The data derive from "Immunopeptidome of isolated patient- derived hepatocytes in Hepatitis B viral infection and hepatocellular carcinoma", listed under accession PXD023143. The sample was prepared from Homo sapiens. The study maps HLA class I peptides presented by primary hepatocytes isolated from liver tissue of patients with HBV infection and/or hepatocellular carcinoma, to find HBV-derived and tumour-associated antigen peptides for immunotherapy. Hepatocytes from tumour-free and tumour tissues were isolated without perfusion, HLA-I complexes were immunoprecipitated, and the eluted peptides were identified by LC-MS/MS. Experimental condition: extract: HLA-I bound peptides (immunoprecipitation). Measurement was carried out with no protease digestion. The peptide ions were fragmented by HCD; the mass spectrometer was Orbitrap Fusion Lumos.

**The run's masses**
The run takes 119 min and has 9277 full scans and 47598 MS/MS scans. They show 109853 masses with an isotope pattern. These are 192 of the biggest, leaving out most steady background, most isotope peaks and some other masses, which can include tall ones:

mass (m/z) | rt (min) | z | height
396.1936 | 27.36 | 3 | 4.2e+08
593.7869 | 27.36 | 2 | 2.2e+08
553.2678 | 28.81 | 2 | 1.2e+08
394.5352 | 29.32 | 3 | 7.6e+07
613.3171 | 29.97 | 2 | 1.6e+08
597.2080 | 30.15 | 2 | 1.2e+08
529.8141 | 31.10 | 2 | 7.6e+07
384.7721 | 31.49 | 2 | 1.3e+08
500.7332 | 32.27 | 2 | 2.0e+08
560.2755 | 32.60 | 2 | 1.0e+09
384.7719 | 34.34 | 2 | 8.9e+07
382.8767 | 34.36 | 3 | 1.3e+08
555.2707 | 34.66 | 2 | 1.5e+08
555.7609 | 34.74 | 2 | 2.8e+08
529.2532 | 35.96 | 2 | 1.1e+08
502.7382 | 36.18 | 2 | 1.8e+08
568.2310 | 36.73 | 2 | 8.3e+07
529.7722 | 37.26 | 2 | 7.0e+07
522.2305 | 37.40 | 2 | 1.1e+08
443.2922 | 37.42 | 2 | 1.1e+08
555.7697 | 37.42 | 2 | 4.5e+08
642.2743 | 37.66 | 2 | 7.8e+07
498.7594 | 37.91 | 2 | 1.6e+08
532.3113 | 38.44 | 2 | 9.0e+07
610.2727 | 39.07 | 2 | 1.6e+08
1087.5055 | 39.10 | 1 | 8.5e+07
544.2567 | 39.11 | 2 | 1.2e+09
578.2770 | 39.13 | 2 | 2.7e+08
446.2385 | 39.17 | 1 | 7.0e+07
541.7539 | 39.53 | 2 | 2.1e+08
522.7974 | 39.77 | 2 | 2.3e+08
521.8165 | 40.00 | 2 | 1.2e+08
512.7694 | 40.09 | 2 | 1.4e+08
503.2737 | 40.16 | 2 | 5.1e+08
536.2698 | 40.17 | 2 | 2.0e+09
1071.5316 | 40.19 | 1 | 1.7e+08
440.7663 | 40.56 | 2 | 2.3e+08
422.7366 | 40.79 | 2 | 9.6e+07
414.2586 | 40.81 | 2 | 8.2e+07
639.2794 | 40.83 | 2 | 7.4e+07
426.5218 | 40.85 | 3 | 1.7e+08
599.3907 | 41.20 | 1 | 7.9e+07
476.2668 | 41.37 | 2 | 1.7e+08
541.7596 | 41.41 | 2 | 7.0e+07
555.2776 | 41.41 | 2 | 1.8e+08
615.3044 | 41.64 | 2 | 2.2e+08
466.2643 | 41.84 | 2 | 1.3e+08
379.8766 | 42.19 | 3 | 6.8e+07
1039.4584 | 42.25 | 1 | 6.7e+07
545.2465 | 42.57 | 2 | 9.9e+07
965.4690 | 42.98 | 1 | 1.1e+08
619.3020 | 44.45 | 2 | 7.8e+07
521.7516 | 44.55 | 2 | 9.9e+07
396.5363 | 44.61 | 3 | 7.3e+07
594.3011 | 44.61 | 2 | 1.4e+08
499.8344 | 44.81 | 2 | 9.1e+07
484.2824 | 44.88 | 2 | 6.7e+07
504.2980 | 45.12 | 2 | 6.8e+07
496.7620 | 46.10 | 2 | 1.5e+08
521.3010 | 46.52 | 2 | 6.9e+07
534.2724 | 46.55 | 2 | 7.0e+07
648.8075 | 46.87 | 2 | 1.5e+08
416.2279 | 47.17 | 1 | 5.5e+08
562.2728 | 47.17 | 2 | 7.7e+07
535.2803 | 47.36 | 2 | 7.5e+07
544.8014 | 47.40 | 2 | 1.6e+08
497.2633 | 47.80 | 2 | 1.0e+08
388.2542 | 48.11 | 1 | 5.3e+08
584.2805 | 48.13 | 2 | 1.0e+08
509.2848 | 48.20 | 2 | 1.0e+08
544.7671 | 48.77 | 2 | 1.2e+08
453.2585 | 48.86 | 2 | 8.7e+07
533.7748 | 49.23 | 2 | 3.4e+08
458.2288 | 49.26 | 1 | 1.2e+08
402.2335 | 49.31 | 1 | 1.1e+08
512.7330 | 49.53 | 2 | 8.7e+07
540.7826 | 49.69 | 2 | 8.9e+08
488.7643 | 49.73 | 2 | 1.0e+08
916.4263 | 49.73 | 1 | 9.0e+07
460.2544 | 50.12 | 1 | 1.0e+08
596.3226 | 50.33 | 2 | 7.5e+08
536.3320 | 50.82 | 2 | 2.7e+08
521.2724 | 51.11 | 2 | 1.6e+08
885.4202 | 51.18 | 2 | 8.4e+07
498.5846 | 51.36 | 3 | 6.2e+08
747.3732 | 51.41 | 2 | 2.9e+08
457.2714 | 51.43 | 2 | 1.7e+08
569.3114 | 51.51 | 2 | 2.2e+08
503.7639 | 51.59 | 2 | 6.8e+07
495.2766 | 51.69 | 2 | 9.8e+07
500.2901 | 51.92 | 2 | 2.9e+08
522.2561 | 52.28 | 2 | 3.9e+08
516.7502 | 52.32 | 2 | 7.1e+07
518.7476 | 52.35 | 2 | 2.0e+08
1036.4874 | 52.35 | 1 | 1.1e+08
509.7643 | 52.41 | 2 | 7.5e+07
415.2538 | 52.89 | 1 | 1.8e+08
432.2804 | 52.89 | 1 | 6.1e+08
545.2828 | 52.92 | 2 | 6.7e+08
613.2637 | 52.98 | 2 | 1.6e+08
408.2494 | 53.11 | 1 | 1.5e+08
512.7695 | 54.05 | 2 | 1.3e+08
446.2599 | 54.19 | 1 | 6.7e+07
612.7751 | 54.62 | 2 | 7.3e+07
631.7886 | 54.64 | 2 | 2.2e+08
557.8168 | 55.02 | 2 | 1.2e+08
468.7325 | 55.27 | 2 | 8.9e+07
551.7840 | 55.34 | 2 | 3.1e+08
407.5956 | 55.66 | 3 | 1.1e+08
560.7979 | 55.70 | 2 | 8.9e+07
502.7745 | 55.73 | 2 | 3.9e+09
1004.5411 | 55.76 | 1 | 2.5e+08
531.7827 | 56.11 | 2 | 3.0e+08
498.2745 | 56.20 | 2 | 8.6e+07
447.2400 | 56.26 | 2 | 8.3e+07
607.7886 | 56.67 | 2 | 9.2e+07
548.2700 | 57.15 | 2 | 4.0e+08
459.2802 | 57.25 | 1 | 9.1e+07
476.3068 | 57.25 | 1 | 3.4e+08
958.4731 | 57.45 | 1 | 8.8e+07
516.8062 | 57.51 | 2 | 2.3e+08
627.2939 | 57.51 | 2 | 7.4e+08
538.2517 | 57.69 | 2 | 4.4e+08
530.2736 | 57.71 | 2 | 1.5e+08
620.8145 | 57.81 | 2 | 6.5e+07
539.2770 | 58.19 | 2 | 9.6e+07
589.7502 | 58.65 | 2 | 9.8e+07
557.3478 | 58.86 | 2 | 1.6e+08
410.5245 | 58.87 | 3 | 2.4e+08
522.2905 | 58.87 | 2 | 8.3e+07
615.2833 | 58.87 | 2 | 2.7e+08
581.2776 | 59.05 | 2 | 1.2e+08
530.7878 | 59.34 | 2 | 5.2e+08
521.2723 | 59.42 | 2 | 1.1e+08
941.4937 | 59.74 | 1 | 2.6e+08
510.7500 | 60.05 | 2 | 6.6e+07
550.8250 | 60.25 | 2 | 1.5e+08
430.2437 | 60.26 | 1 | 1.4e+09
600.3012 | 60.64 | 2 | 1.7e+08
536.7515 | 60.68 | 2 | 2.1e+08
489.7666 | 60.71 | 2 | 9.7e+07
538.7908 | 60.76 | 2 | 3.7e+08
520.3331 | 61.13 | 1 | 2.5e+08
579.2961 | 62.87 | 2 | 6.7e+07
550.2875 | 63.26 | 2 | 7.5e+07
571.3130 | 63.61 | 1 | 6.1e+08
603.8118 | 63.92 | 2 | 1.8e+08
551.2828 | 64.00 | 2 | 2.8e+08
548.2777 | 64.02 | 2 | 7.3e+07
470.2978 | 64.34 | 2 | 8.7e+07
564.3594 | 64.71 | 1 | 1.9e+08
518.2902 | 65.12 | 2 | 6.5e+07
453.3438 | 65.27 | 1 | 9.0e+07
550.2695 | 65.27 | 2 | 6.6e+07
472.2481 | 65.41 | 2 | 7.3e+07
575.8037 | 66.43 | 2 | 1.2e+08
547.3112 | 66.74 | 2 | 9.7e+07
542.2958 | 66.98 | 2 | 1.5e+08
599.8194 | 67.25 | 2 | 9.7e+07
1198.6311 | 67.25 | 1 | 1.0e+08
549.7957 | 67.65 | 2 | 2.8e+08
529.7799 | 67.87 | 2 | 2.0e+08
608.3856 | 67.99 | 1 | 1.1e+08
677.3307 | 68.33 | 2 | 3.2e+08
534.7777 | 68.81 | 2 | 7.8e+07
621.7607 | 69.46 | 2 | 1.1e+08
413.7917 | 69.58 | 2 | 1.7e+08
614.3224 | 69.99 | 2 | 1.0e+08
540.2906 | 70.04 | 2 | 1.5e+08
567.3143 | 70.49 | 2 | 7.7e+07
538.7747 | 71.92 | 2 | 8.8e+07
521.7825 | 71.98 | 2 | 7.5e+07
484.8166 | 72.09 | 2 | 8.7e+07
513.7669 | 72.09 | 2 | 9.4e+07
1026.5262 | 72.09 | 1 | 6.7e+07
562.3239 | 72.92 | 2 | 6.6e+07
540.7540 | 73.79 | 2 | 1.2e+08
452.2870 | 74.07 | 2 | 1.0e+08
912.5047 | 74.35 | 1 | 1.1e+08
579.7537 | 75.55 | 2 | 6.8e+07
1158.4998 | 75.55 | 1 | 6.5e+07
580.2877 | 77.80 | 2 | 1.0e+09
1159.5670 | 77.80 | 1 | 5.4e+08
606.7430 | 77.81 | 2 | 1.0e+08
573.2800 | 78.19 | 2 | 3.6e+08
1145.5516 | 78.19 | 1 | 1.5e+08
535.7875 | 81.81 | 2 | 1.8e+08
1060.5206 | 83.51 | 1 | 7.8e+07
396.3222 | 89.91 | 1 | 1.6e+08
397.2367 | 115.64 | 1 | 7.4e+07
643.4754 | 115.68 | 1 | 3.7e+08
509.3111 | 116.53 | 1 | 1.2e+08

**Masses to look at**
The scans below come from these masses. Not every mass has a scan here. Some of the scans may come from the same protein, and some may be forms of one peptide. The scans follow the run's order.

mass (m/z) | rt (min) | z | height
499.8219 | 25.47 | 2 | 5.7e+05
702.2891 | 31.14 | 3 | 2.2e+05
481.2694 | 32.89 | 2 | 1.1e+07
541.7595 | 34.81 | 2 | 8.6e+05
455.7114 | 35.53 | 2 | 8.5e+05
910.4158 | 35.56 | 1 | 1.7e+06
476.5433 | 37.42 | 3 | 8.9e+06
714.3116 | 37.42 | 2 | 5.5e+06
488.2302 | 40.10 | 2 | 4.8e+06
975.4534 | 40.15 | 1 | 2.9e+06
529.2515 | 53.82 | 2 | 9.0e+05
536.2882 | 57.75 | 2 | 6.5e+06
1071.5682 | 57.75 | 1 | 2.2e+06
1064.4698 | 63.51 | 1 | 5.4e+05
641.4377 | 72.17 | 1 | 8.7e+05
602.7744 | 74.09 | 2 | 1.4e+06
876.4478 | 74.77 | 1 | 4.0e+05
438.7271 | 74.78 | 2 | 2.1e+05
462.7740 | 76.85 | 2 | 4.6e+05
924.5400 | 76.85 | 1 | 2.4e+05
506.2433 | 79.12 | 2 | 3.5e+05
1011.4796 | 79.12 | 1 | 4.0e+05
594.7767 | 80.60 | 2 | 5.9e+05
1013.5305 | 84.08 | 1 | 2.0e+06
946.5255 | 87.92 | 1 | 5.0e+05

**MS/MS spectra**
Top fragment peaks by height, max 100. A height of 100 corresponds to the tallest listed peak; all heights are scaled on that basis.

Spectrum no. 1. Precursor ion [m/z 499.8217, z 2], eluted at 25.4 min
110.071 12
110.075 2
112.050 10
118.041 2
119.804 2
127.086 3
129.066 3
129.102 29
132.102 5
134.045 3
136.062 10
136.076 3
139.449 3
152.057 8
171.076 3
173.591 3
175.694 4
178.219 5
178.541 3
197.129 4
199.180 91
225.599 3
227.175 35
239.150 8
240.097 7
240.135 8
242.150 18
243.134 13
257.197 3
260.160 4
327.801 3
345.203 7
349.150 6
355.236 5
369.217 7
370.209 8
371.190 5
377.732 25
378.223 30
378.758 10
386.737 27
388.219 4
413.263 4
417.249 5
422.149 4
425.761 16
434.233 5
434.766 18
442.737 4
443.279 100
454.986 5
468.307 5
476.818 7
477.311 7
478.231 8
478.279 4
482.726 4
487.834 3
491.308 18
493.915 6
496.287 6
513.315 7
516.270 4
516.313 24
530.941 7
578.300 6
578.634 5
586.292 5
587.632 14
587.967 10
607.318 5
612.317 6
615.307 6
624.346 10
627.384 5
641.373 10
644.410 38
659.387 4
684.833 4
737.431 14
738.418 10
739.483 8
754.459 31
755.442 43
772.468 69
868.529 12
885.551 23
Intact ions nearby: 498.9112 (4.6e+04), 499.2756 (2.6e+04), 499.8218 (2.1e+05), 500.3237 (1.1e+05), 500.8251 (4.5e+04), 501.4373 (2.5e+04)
Peak annotations: 132.102 -> y1, 260.160 -> y2, 388.219 -> y3, 516.313 -> y4, 644.410 -> y5, 772.468 -> y6, 386.737 -> y6^2+, 885.551 -> y7, 443.279 -> y7^2+, 227.175 -> b2, 355.236 -> b3, 739.483 -> b6, 242.150 -> y2-H2O, 243.134 -> y2-NH3, 370.209 -> y3-H2O, 371.190 -> y3-NH3, 627.384 -> y5-NH3, 755.442 -> y6-NH3, 378.223 -> y6-NH3^2+, 868.529 -> y7-NH3, 434.766 -> y7-NH3^2+, 425.761 -> b7-NH3^2+, 199.180 -> a2, 491.308 -> prec-NH3^2+, 257.197 -> internal KK, 513.315 -> internal QKKQ
Possible identities: {"ILQKKQQL": "99%"}
Protein: Ski-like protein (SKIL, P12757)

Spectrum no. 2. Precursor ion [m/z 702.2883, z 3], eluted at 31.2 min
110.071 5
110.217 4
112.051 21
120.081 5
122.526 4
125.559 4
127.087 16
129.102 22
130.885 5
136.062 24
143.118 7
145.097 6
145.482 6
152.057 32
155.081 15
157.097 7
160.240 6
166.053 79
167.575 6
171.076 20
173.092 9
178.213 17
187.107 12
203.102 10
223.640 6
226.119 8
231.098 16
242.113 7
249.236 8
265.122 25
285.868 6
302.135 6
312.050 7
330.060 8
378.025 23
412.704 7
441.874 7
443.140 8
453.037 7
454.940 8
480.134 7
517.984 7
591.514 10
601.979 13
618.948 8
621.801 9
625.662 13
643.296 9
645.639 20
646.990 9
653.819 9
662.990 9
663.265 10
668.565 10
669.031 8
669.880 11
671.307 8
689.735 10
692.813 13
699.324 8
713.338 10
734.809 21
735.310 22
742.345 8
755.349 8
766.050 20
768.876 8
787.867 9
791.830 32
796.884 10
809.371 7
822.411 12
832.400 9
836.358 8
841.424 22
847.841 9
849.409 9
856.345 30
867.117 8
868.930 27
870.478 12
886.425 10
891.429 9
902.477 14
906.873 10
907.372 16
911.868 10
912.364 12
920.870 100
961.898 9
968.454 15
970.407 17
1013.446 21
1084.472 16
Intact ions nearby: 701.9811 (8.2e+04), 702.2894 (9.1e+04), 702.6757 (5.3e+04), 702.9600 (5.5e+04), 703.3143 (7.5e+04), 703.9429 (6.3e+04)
Peak annotations: 166.053 -> y1, 265.122 -> y2, 1013.446 -> b8, 1084.472 -> b9, 734.809 -> b13^2+, 791.830 -> b14^2+, 856.345 -> b15^2+, 920.870 -> b16^2+, 970.407 -> b17^2+, 847.841 -> b15-NH3^2+, 911.868 -> b16-H2O^2+, 912.364 -> b16-NH3^2+, 961.898 -> b17-NH3^2+, 226.119 -> internal AGP, 110.071 -> Imm-H, 120.081 -> Imm-F, 735.310 -> b13^2+ isotope
Possible identities: {"FQEREEGHAGPDDNEEVM[Oxidation]": "90%"}
Protein: General transcription factor IIE subunit 1 (GTF2E1, P29083)

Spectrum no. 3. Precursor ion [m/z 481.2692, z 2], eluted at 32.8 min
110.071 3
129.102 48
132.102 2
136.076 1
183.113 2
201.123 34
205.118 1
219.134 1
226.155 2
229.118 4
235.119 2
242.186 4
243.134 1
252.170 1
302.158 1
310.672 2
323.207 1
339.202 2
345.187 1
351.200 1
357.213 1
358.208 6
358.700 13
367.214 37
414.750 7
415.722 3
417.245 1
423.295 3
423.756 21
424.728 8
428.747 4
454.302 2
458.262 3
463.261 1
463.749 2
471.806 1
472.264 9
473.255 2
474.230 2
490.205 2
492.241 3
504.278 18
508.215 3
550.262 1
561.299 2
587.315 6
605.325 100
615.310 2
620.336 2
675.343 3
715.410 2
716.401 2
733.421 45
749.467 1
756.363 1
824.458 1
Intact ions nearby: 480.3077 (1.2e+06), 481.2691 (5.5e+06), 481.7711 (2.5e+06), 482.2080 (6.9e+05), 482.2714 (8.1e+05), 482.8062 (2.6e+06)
Peak annotations: 132.102 -> y1, 417.245 -> y3, 504.278 -> y4, 605.325 -> y5, 733.421 -> y6, 367.214 -> y6^2+, 423.756 -> y7^2+, 229.118 -> b2, 357.213 -> b3, 458.262 -> b4, 351.200 -> b6^2+, 415.722 -> b7^2+, 243.134 -> y2-H2O, 587.315 -> y5-H2O, 715.410 -> y6-H2O, 358.208 -> y6-H2O^2+, 358.700 -> y6-NH3^2+, 414.750 -> y7-H2O^2+, 339.202 -> b3-H2O, 201.123 -> a2, 472.264 -> prec-H2O^2+, 242.186 -> internal LK, 345.187 -> internal TSR, 474.230 -> internal TSRE
Possible identities: {"DLKTSREL": "99%"}
Protein: Ski-like protein (SKIL, P12757)

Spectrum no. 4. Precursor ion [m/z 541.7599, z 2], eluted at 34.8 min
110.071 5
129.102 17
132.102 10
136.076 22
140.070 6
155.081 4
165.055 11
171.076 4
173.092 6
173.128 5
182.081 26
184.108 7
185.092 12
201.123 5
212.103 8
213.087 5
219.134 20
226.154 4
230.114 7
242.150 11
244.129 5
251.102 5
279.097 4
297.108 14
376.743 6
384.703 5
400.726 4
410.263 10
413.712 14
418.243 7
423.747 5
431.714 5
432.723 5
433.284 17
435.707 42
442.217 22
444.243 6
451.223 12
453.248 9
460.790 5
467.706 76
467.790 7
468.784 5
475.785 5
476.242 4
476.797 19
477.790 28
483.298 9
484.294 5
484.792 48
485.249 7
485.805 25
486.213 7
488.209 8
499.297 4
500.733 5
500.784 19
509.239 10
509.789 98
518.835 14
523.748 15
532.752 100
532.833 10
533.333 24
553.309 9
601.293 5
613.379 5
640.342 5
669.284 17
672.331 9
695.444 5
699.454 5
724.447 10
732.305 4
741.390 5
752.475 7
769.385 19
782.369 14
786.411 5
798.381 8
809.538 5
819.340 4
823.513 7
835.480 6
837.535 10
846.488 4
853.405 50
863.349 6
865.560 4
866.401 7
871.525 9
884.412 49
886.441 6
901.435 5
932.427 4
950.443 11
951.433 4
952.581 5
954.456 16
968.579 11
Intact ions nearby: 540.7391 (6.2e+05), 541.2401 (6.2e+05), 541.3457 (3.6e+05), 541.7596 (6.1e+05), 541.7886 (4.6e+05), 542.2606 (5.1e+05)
Peak annotations: 182.081 -> y1, 297.108 -> y2, 669.284 -> y5, 782.369 -> y6, 853.405 -> y7, 954.456 -> y8, 230.114 -> b2, 786.411 -> b7, 901.435 -> b8, 451.223 -> b8^2+, 279.097 -> y2-H2O, 212.103 -> b2-H2O, 213.087 -> b2-NH3, 553.309 -> b5-NH3, 640.342 -> b6-NH3, 769.385 -> b7-NH3, 384.703 -> b7-H2O^2+, 884.412 -> b8-NH3, 442.217 -> b8-H2O^2+, 532.752 -> prec-H2O^2+, 488.209 -> internal RSED, 136.076 -> Imm-Y
Possible identities: {"QTALRSEDY": "99%"}
Protein: Conserved oligomeric Golgi complex subunit 4 (COG4, Q9H9E3)

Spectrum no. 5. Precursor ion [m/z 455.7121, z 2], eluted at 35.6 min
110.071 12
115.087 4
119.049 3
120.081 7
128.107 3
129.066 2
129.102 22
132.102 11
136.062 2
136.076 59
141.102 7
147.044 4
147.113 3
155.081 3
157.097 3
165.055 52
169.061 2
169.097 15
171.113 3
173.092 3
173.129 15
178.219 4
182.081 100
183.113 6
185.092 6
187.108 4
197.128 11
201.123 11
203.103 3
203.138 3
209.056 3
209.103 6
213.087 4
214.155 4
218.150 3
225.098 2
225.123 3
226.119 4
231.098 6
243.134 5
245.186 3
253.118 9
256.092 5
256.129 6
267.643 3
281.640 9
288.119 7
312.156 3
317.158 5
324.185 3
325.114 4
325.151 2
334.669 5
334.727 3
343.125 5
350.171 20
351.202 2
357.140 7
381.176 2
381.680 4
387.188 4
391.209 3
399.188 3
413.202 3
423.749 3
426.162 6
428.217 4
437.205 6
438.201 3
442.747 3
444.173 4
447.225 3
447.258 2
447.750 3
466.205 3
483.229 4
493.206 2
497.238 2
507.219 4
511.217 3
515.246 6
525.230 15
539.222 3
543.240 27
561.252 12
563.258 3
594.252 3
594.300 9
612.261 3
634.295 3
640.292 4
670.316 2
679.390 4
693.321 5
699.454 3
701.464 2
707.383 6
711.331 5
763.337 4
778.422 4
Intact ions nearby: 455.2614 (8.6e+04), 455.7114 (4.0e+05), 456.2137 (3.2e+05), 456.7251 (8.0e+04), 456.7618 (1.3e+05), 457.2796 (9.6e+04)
Peak annotations: 182.081 -> y1, 253.118 -> y2, 350.171 -> y3, 437.205 -> y4, 201.123 -> b2, 387.188 -> b4, 561.252 -> b6, 183.113 -> b2-H2O, 312.156 -> b3-H2O, 543.240 -> b6-H2O, 640.292 -> b7-H2O, 711.331 -> b8-H2O, 173.129 -> a2, 256.129 -> internal SPA, 288.119 -> internal TEG, 136.076 -> Imm-Y
Possible identities: {"VTEGSSPAY": "99%"}
Protein: Protein polybromo-1 (PBRM1, Q86U86)

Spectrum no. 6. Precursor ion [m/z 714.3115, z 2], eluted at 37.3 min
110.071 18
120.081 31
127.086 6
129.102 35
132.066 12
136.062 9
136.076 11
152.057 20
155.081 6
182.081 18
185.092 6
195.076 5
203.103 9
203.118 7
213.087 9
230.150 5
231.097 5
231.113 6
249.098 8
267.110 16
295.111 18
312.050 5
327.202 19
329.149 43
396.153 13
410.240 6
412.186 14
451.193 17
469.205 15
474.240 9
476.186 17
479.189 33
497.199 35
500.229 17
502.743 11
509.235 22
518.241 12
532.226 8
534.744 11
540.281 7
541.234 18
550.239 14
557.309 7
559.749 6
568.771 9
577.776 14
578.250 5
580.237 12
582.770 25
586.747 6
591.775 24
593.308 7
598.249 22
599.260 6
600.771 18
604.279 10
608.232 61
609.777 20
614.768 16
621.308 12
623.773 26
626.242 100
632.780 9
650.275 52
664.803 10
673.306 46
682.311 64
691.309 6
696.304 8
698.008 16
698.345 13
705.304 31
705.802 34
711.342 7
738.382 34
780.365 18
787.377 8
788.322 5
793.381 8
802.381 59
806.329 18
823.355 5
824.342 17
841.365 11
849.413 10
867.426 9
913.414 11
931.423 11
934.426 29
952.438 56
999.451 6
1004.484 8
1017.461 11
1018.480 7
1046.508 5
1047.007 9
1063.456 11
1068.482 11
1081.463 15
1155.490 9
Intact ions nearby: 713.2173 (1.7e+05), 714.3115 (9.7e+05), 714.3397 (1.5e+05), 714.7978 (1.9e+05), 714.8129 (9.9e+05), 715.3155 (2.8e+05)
Peak annotations: 182.081 -> y1, 329.149 -> y2, 476.186 -> y3, 604.279 -> y4, 802.381 -> y6, 931.423 -> y7, 1068.482 -> y8, 534.744 -> y8^2+, 599.260 -> y9^2+, 231.097 -> b2, 497.199 -> b4, 626.242 -> b5, 824.342 -> b7, 952.438 -> b8, 550.239 -> b9^2+, 623.773 -> b10^2+, 412.186 -> y3-CH4SO, 540.281 -> y4-CH4SO, 738.382 -> y6-CH4SO, 867.426 -> y7-CH4SO, 913.414 -> y7-H2O, 1004.484 -> y8-CH4SO, 502.743 -> y8-CH4SO^2+, 213.087 -> b2-H2O, 479.189 -> b4-H2O, 608.232 -> b5-H2O, 806.329 -> b7-H2O, 934.426 -> b8-H2O, 1081.463 -> b9-H2O, 541.234 -> b9-H2O^2+, 614.768 -> b10-H2O^2+, 203.103 -> a2, 469.205 -> a4, 598.249 -> a5, 682.311 -> prec-CH4SO^2+, 705.304 -> prec-H2O^2+, 705.802 -> prec-NH3^2+, 230.150 -> internal TK, 249.098 -> internal EH-H2O, 267.110 -> internal EH, 295.111 -> internal M[Oxidation]F, 327.202 -> internal PTK, 396.153 -> internal EHE, 474.240 -> internal PTKM[Oxidation], 621.308 -> internal PTKM[Oxidation]F, 110.071 -> Imm-H, 120.081 -> Imm-F, 136.076 -> Imm-Y
Possible identities: {"ETEHEPTKM[Oxidation]FY": "99%"}
Protein: Protein polybromo-1 (PBRM1, Q86U86)

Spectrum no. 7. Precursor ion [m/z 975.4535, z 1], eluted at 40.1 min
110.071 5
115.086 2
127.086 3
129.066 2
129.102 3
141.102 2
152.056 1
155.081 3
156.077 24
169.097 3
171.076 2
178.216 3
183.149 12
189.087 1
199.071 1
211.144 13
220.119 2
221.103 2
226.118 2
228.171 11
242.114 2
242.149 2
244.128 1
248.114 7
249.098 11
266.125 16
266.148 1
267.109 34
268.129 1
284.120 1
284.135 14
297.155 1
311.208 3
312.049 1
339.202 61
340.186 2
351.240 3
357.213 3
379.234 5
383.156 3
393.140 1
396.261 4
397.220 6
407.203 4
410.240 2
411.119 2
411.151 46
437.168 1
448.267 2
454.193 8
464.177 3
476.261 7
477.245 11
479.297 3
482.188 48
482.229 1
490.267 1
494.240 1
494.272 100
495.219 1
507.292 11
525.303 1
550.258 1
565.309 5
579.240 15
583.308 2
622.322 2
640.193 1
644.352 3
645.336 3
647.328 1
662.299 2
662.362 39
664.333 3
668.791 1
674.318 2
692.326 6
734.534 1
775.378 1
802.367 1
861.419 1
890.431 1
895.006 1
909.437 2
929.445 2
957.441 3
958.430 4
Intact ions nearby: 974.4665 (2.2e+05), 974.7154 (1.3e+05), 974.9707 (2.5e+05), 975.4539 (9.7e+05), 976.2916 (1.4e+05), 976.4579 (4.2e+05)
Peak annotations: 156.077 -> y1, 284.135 -> y2, 397.220 -> y3, 494.272 -> y4, 565.309 -> y5, 662.362 -> y6, 199.071 -> b2, 411.151 -> b4, 482.188 -> b5, 579.240 -> b6, 692.326 -> b7, 266.125 -> y2-H2O, 476.261 -> y4-H2O, 477.245 -> y4-NH3, 645.336 -> y6-NH3, 393.140 -> b4-H2O, 464.177 -> b5-H2O, 674.318 -> b7-H2O, 802.367 -> b8-H2O, 171.076 -> a2, 383.156 -> a4, 454.193 -> a5, 664.333 -> a7, 957.441 -> prec-H2O, 958.430 -> prec-NH3, 141.102 -> internal PA-CO, 169.097 -> internal PA, 183.149 -> internal PL-CO, 211.144 -> internal PL, 242.149 -> internal LQ, 266.148 -> internal PAP, 339.202 -> internal PLQ, 379.234 -> internal PAPL, 410.240 -> internal APLQ, 507.292 -> internal PAPLQ, 110.071 -> Imm-H
Possible identities: {"[Gln->pyro-Glu]-QSDPAPLQH": "99%"}
Protein: Transketolase (TKT, P29401)

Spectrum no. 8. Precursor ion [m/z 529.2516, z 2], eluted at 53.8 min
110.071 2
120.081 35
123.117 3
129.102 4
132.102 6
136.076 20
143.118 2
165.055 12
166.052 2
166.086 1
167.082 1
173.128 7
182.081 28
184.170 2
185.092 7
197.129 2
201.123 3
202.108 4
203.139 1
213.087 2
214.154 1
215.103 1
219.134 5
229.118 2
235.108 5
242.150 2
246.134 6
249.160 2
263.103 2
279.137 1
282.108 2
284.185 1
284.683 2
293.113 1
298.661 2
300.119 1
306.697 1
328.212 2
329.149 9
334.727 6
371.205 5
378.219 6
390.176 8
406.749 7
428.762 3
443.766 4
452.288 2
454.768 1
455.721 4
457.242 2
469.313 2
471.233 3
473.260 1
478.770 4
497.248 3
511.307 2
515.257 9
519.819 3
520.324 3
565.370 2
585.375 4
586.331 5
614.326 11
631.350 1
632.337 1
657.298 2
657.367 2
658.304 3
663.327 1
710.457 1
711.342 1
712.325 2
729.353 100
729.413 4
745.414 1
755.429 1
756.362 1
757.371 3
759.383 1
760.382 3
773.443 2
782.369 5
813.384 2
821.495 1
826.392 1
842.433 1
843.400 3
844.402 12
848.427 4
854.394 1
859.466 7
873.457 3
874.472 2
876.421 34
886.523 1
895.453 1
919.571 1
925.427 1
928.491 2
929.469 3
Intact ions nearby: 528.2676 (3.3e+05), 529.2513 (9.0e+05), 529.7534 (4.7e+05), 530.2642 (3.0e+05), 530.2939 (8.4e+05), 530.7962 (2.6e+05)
Peak annotations: 182.081 -> y1, 329.149 -> y2, 371.205 -> b3, 515.257 -> b5, 614.326 -> b6, 729.353 -> b7, 876.421 -> b8, 497.248 -> b5-H2O, 298.661 -> b6-H2O^2+, 711.342 -> b7-H2O, 712.325 -> b7-NH3, 586.331 -> a6, 848.427 -> a8, 215.103 -> internal VD, 235.108 -> internal DF-CO, 263.103 -> internal DF, 120.081 -> Imm-F, 136.076 -> Imm-Y
Possible identities: {"RVDGSVDFY": "99%"}
Protein: Ficolin-2 (FCN2, Q15485)

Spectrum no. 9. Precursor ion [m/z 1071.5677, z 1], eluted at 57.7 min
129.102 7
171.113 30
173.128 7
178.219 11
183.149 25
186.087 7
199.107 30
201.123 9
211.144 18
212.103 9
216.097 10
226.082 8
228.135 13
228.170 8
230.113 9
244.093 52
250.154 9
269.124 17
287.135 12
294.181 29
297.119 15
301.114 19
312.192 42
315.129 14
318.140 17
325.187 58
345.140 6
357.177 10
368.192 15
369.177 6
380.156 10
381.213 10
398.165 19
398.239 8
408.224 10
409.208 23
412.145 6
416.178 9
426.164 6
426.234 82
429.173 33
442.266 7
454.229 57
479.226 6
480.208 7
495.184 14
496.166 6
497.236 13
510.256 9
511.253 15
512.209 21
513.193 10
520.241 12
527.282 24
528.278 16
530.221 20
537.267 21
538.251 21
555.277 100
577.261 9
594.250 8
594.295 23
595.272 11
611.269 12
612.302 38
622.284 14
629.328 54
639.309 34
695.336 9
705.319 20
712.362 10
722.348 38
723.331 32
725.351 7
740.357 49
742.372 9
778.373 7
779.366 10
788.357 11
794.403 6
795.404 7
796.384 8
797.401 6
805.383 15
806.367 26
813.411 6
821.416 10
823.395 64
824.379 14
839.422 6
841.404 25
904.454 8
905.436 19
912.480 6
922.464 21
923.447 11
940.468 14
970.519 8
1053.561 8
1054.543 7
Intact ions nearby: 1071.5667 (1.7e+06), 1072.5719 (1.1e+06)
Peak annotations: 970.519 -> y9, 199.107 -> b2, 312.192 -> b3, 426.234 -> b4, 555.277 -> b5, 612.302 -> b6, 740.357 -> b7, 841.404 -> b8, 940.468 -> b9, 442.266 -> y4-H2O, 742.372 -> y7-H2O, 537.267 -> b5-H2O, 538.251 -> b5-NH3, 595.272 -> b6-NH3, 722.348 -> b7-H2O, 723.331 -> b7-NH3, 823.395 -> b8-H2O, 824.379 -> b8-NH3, 922.464 -> b9-H2O, 923.447 -> b9-NH3, 171.113 -> a2, 398.239 -> a4, 527.282 -> a5, 712.362 -> a7, 813.411 -> a8, 912.480 -> a9, 1053.561 -> prec-H2O, 1054.543 -> prec-NH3, 269.124 -> internal GQT-H2O, 287.135 -> internal GQT, 297.119 -> internal EGQ-H2O, 301.114 -> internal NEG, 315.129 -> internal EGQ, 325.187 -> internal PIN, 357.177 -> internal INE, 416.178 -> internal EGQT, 429.173 -> internal NEGQ, 454.229 -> internal PINE, 511.253 -> internal PINEG, 639.309 -> internal PINEGQ
Possible identities: {"TPINEGQTVL": "99%"}
Protein: TATA element modulatory factor (TMF1, P82094)

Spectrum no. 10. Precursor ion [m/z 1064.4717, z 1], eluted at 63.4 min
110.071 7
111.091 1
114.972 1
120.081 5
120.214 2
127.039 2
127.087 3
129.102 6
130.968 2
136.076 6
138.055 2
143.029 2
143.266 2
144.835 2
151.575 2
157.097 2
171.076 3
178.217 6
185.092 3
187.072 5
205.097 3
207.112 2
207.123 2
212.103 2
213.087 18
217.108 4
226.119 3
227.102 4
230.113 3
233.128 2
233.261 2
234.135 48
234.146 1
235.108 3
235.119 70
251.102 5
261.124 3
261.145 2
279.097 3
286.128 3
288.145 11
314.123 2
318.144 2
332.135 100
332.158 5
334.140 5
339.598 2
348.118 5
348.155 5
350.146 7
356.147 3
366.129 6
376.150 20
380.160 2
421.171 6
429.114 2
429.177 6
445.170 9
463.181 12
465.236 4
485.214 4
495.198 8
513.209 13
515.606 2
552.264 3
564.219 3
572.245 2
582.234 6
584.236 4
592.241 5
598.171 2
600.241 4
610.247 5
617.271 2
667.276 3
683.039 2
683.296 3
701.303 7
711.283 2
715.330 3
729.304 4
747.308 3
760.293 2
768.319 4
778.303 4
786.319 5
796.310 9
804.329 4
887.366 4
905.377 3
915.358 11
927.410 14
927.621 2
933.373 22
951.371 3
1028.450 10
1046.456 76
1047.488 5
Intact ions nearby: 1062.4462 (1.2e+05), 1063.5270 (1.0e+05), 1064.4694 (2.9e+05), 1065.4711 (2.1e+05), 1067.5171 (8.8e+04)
Peak annotations: 261.145 -> y2, 465.236 -> y4, 552.264 -> y5, 715.330 -> y6, 927.410 -> y8, 235.119 -> b2, 350.146 -> b3, 513.209 -> b4, 600.241 -> b5, 747.308 -> b6, 804.329 -> b7, 933.373 -> b8, 495.198 -> b4-H2O, 582.234 -> b5-H2O, 729.304 -> b6-H2O, 786.319 -> b7-H2O, 915.358 -> b8-H2O, 207.123 -> a2, 485.214 -> a4, 572.245 -> a5, 905.377 -> a8, 1046.456 -> prec-H2O, 334.140 -> internal FGE, 348.118 -> internal DYS-H2O, 366.129 -> internal DYS, 376.150 -> internal PDY, 421.171 -> internal SFGE, 463.181 -> internal PDYS, 610.247 -> internal PDYSF, 667.276 -> internal PDYSFG, 110.071 -> Imm-H, 120.081 -> Imm-F, 136.076 -> Imm-Y
Possible identities: {"HPDYSFGEL": "99%"}
Protein: Protein polybromo-1 (PBRM1, Q86U86)

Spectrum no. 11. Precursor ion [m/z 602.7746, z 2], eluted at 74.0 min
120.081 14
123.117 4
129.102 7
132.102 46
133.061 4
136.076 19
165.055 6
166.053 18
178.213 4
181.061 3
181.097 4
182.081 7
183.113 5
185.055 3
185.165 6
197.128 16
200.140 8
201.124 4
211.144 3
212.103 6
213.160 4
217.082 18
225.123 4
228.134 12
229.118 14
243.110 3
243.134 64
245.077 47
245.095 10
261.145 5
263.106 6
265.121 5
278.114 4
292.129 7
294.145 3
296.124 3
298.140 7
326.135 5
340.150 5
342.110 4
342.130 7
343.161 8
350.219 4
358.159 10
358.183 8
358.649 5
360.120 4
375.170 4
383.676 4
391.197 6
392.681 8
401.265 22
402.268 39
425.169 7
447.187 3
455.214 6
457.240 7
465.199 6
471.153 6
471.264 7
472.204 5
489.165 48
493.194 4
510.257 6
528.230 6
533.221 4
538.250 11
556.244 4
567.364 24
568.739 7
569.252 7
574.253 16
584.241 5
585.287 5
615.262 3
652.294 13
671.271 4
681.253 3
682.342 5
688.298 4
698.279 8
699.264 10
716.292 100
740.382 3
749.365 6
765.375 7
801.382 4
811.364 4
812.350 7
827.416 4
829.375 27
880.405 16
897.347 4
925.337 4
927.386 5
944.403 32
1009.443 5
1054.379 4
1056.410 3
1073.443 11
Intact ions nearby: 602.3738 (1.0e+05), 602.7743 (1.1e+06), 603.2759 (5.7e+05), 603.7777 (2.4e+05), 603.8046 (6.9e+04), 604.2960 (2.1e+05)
Peak annotations: 132.102 -> y1, 261.145 -> y2, 245.095 -> b2, 360.120 -> b3, 489.165 -> b4, 716.292 -> b6, 829.375 -> b7, 944.403 -> b8, 1073.443 -> b9, 243.134 -> y2-H2O, 358.159 -> y3-H2O, 585.287 -> y5-H2O, 827.416 -> y7-H2O, 181.097 -> b2-CH4SO, 296.124 -> b3-CH4SO, 342.110 -> b3-H2O, 425.169 -> b4-CH4SO, 471.153 -> b4-H2O, 538.250 -> b5-CH4SO, 584.241 -> b5-H2O, 652.294 -> b6-CH4SO, 698.279 -> b6-H2O, 699.264 -> b6-NH3, 765.375 -> b7-CH4SO, 811.364 -> b7-H2O, 812.350 -> b7-NH3, 880.405 -> b8-CH4SO, 1009.443 -> b9-CH4SO, 1056.410 -> b9-NH3, 688.298 -> a6, 801.382 -> a7, 200.140 -> internal IN-CO, 201.124 -> internal ID-CO, 217.082 -> internal DE-CO, 228.134 -> internal IN, 229.118 -> internal ID, 245.077 -> internal DE, 342.130 -> internal PDE, 343.161 -> internal NID, 455.214 -> internal PDEI, 472.204 -> internal DEIN, 682.342 -> internal PDEINI
Possible identities: {"M[Oxidation]PDEINIDEL": "99%"}
Protein: Protein phosphatase 1 regulatory subunit 14A (PPP1R14A, Q96A00)

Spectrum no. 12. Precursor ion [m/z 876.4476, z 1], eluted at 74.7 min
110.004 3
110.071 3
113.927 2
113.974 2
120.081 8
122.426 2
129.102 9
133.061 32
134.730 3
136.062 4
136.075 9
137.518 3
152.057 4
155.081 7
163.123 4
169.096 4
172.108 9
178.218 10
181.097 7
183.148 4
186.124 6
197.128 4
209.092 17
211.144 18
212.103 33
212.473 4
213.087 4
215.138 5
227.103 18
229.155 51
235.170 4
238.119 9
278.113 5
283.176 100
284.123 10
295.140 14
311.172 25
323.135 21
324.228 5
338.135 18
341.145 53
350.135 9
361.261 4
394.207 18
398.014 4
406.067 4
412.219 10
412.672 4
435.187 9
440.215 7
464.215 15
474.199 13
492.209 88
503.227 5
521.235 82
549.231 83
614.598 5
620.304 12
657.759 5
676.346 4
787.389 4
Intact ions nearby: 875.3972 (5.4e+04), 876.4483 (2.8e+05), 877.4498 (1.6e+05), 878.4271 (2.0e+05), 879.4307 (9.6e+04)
Peak annotations: 229.155 -> y2, 209.092 -> b2, 338.135 -> b3, 435.187 -> b4, 492.209 -> b5, 549.231 -> b6, 211.144 -> y2-H2O, 474.199 -> b5-H2O, 181.097 -> a2, 464.215 -> a5, 521.235 -> a6, 212.103 -> internal PGG, 284.123 -> internal EPG, 311.172 -> internal PGGV, 341.145 -> internal EPGG
Possible identities: {"[Gln->pyro-Glu]-QPEPGGVPL": "99%"}
Protein: Eukaryotic translation initiation factor 4E type 3 (EIF4E3, Q8N5X7)

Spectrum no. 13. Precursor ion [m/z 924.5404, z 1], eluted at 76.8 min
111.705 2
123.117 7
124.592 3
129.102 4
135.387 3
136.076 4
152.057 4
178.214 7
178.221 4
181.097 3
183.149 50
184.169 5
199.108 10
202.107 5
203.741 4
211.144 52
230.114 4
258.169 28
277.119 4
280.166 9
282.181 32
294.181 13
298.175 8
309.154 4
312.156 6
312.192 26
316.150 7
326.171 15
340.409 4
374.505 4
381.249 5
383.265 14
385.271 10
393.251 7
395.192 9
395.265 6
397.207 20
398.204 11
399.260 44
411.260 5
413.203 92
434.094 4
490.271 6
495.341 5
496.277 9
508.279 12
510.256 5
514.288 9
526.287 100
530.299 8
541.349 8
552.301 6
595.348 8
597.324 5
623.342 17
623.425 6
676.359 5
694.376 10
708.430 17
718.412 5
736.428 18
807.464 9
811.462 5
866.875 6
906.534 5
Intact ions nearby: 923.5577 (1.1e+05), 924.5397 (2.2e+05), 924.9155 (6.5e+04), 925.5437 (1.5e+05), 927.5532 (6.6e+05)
Peak annotations: 399.260 -> y4, 514.288 -> y5, 811.462 -> y8, 211.144 -> b2, 312.192 -> b3, 411.260 -> b4, 526.287 -> b5, 623.342 -> b6, 736.428 -> b7, 807.464 -> b8, 381.249 -> y4-H2O, 496.277 -> y5-H2O, 595.348 -> y6-H2O, 393.251 -> b4-H2O, 508.279 -> b5-H2O, 718.412 -> b7-H2O, 183.149 -> a2, 383.265 -> a4, 708.430 -> a7, 906.534 -> prec-H2O, 181.097 -> internal PT-H2O, 199.108 -> internal PT, 280.166 -> internal PTV-H2O, 282.181 -> internal PIA, 298.175 -> internal PTV, 312.156 -> internal VDP, 316.150 -> internal TVD, 326.171 -> internal DPI, 397.207 -> internal DPIA, 413.203 -> internal PTVD, 510.256 -> internal PTVDP
Possible identities: {"LPTVDPIAV": "99%"}
Protein: Protein polybromo-1 (PBRM1, Q86U86)

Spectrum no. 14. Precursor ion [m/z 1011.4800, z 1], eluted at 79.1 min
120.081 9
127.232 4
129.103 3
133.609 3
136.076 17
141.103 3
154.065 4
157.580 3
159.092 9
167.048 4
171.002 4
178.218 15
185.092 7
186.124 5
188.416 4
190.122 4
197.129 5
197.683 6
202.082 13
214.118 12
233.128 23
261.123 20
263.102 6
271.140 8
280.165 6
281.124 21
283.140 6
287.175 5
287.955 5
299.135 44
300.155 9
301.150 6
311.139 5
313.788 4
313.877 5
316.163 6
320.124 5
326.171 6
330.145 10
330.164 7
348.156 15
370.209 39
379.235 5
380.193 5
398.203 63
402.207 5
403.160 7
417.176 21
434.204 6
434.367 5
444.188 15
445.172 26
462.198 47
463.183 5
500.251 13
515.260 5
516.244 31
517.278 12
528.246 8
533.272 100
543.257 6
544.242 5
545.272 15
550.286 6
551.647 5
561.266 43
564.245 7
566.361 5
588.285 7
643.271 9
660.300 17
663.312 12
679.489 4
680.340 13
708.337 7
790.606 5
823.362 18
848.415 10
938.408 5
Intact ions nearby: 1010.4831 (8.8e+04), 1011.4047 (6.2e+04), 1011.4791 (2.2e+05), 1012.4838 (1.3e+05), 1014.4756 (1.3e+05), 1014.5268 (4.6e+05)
Peak annotations: 550.286 -> y5, 848.415 -> y8, 261.123 -> b2, 348.156 -> b3, 462.198 -> b4, 561.266 -> b5, 708.337 -> b6, 823.362 -> b7, 444.188 -> b4-H2O, 445.172 -> b4-NH3, 543.257 -> b5-H2O, 544.242 -> b5-NH3, 233.128 -> a2, 434.204 -> a4, 533.272 -> a5, 680.340 -> a6, 281.124 -> internal PSN-H2O, 283.140 -> internal SNV-H2O, 299.135 -> internal PSN, 301.150 -> internal SNV, 320.124 -> internal FDG, 398.203 -> internal PSNV, 545.272 -> internal PSNVF, 660.300 -> internal PSNVFD, 120.081 -> Imm-F, 136.076 -> Imm-Y
Possible identities: {"YPSNVFDGL": "99%"}
Protein: Two pore channel protein 2 (TPCN2, Q8NHX9)

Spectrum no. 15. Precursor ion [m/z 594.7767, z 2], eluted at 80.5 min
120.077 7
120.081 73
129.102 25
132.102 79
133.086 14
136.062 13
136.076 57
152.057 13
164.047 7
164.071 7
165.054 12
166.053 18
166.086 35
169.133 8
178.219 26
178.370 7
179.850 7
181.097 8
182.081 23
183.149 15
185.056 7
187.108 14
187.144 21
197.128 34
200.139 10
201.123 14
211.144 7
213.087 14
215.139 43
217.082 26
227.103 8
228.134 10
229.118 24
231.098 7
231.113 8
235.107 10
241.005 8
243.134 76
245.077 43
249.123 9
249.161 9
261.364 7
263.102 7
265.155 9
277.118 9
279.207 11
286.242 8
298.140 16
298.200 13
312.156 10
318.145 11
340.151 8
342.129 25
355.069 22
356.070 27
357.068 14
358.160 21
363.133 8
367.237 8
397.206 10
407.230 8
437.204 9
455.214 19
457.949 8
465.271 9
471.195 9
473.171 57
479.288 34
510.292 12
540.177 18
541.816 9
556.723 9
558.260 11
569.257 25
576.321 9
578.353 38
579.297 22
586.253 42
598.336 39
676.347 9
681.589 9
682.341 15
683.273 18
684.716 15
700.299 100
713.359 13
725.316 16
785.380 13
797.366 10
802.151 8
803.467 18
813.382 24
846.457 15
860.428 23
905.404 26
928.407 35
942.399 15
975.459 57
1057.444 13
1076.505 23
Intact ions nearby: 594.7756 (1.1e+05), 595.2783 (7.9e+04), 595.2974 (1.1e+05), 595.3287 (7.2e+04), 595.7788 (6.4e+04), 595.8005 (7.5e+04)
Compared with scan 11, this peptide measures about 16.00 Da lighter. Recurring here: scan 11's y1. Moved by the same mass: scan 11's b4 to 473.171, b6 to 700.299, b7 to 813.382, b8 to 928.407, b9 to 1057.444.
Peak annotations: 132.102 -> y1, 473.171 -> b4, 586.253 -> b5, 700.299 -> b6, 813.382 -> b7, 928.407 -> b8, 1057.444 -> b9, 243.134 -> y2-H2O, 358.160 -> y3-H2O, 683.273 -> b6-NH3, 558.260 -> a5, 342.129 -> internal PDE, 455.214 -> internal PDEI, 569.257 -> internal PDEIN, 682.341 -> internal PDEINI
Possible identities: {"MPDEINIDEL": "99%"}
Protein: Protein phosphatase 1 regulatory subunit 14A (PPP1R14A, Q96A00)

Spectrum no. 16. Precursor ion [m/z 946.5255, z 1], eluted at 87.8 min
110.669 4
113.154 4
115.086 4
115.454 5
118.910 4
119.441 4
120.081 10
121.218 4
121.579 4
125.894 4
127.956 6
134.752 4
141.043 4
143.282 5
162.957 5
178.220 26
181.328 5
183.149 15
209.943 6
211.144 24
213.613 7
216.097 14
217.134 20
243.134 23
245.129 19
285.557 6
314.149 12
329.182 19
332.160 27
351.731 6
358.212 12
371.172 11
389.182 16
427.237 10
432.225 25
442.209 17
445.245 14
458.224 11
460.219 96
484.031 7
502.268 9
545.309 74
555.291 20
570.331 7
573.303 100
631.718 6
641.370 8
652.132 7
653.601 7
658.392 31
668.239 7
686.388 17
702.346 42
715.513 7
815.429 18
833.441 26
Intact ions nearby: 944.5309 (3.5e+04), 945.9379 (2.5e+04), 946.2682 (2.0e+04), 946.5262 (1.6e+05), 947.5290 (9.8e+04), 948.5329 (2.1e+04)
Peak annotations: 833.441 -> y8, 211.144 -> b2, 358.212 -> b3, 445.245 -> b4, 502.268 -> b5, 573.303 -> b6, 686.388 -> b7, 815.429 -> b8, 243.134 -> y2-H2O, 427.237 -> b4-H2O, 555.291 -> b6-H2O, 183.149 -> a2, 545.309 -> a6, 658.392 -> a7, 216.097 -> internal SGA, 314.149 -> internal PFS-H2O, 329.182 -> internal SGAL, 332.160 -> internal PFS, 389.182 -> internal PFSG, 460.219 -> internal PFSGA, 120.081 -> Imm-F
Possible identities: {"IPFSGALEL": "70%", "PLFSQLEI": "30%"}
Protein: Obg-like ATPase 1 (OLA1, Q9NTK5), if the peptide is right

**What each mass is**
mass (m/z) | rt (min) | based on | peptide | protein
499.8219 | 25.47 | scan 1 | ILQKKQQL | SKIL
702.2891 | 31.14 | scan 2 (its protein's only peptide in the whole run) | FQEREEGHAGPDDNEEVM[Oxidation] | GTF2E1 (rests on one peptide)
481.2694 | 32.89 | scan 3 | DLKTSREL | SKIL
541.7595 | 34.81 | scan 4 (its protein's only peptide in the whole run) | QTALRSEDY | COG4 (rests on one peptide)
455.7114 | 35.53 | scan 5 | VTEGSSPAY | PBRM1
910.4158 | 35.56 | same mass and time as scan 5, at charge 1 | VTEGSSPAY | PBRM1
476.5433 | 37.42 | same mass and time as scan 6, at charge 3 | ETEHEPTKM[Oxidation]FY | PBRM1
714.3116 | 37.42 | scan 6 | ETEHEPTKM[Oxidation]FY | PBRM1
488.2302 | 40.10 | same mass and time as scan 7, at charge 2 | [Gln->pyro-Glu]-QSDPAPLQH | TKT
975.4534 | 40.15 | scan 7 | [Gln->pyro-Glu]-QSDPAPLQH | TKT
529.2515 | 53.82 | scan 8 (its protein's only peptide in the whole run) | RVDGSVDFY | FCN2 (rests on one peptide)
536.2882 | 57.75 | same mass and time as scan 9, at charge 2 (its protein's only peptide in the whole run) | TPINEGQTVL | TMF1 (rests on one peptide)
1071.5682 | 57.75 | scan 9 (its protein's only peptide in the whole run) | TPINEGQTVL | TMF1 (rests on one peptide)
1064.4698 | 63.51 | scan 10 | HPDYSFGEL | PBRM1
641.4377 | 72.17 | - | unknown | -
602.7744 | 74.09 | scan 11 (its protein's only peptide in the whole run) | M[Oxidation]PDEINIDEL | PPP1R14A (rests on one peptide)
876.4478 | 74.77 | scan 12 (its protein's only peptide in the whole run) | [Gln->pyro-Glu]-QPEPGGVPL | EIF4E3 (rests on one peptide)
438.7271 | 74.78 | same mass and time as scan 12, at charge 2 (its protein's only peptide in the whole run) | [Gln->pyro-Glu]-QPEPGGVPL | EIF4E3 (rests on one peptide)
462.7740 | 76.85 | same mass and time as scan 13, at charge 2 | LPTVDPIAV | PBRM1
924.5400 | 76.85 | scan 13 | LPTVDPIAV | PBRM1
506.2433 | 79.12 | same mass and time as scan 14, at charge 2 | YPSNVFDGL | TPCN2
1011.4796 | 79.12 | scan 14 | YPSNVFDGL | TPCN2
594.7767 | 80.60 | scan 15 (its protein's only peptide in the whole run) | MPDEINIDEL | PPP1R14A (rests on one peptide)
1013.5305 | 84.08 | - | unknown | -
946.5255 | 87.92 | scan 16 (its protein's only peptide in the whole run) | IPFSGALEL (uncertain) | OLA1, if the peptide is right (rests on one peptide)

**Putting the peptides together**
- Scans 1 and 3: 2 peptides of Ski-like protein (SKIL, P12757). These scans cover residues 465-472 and 548-555 of its 684 residues.
- Scans 5, 6, 10 and 13: 4 peptides of Protein polybromo-1 (PBRM1, Q86U86). These scans cover residues 41-49, 173-181, 1201-1211 and 1401-1409 of its 1689 residues.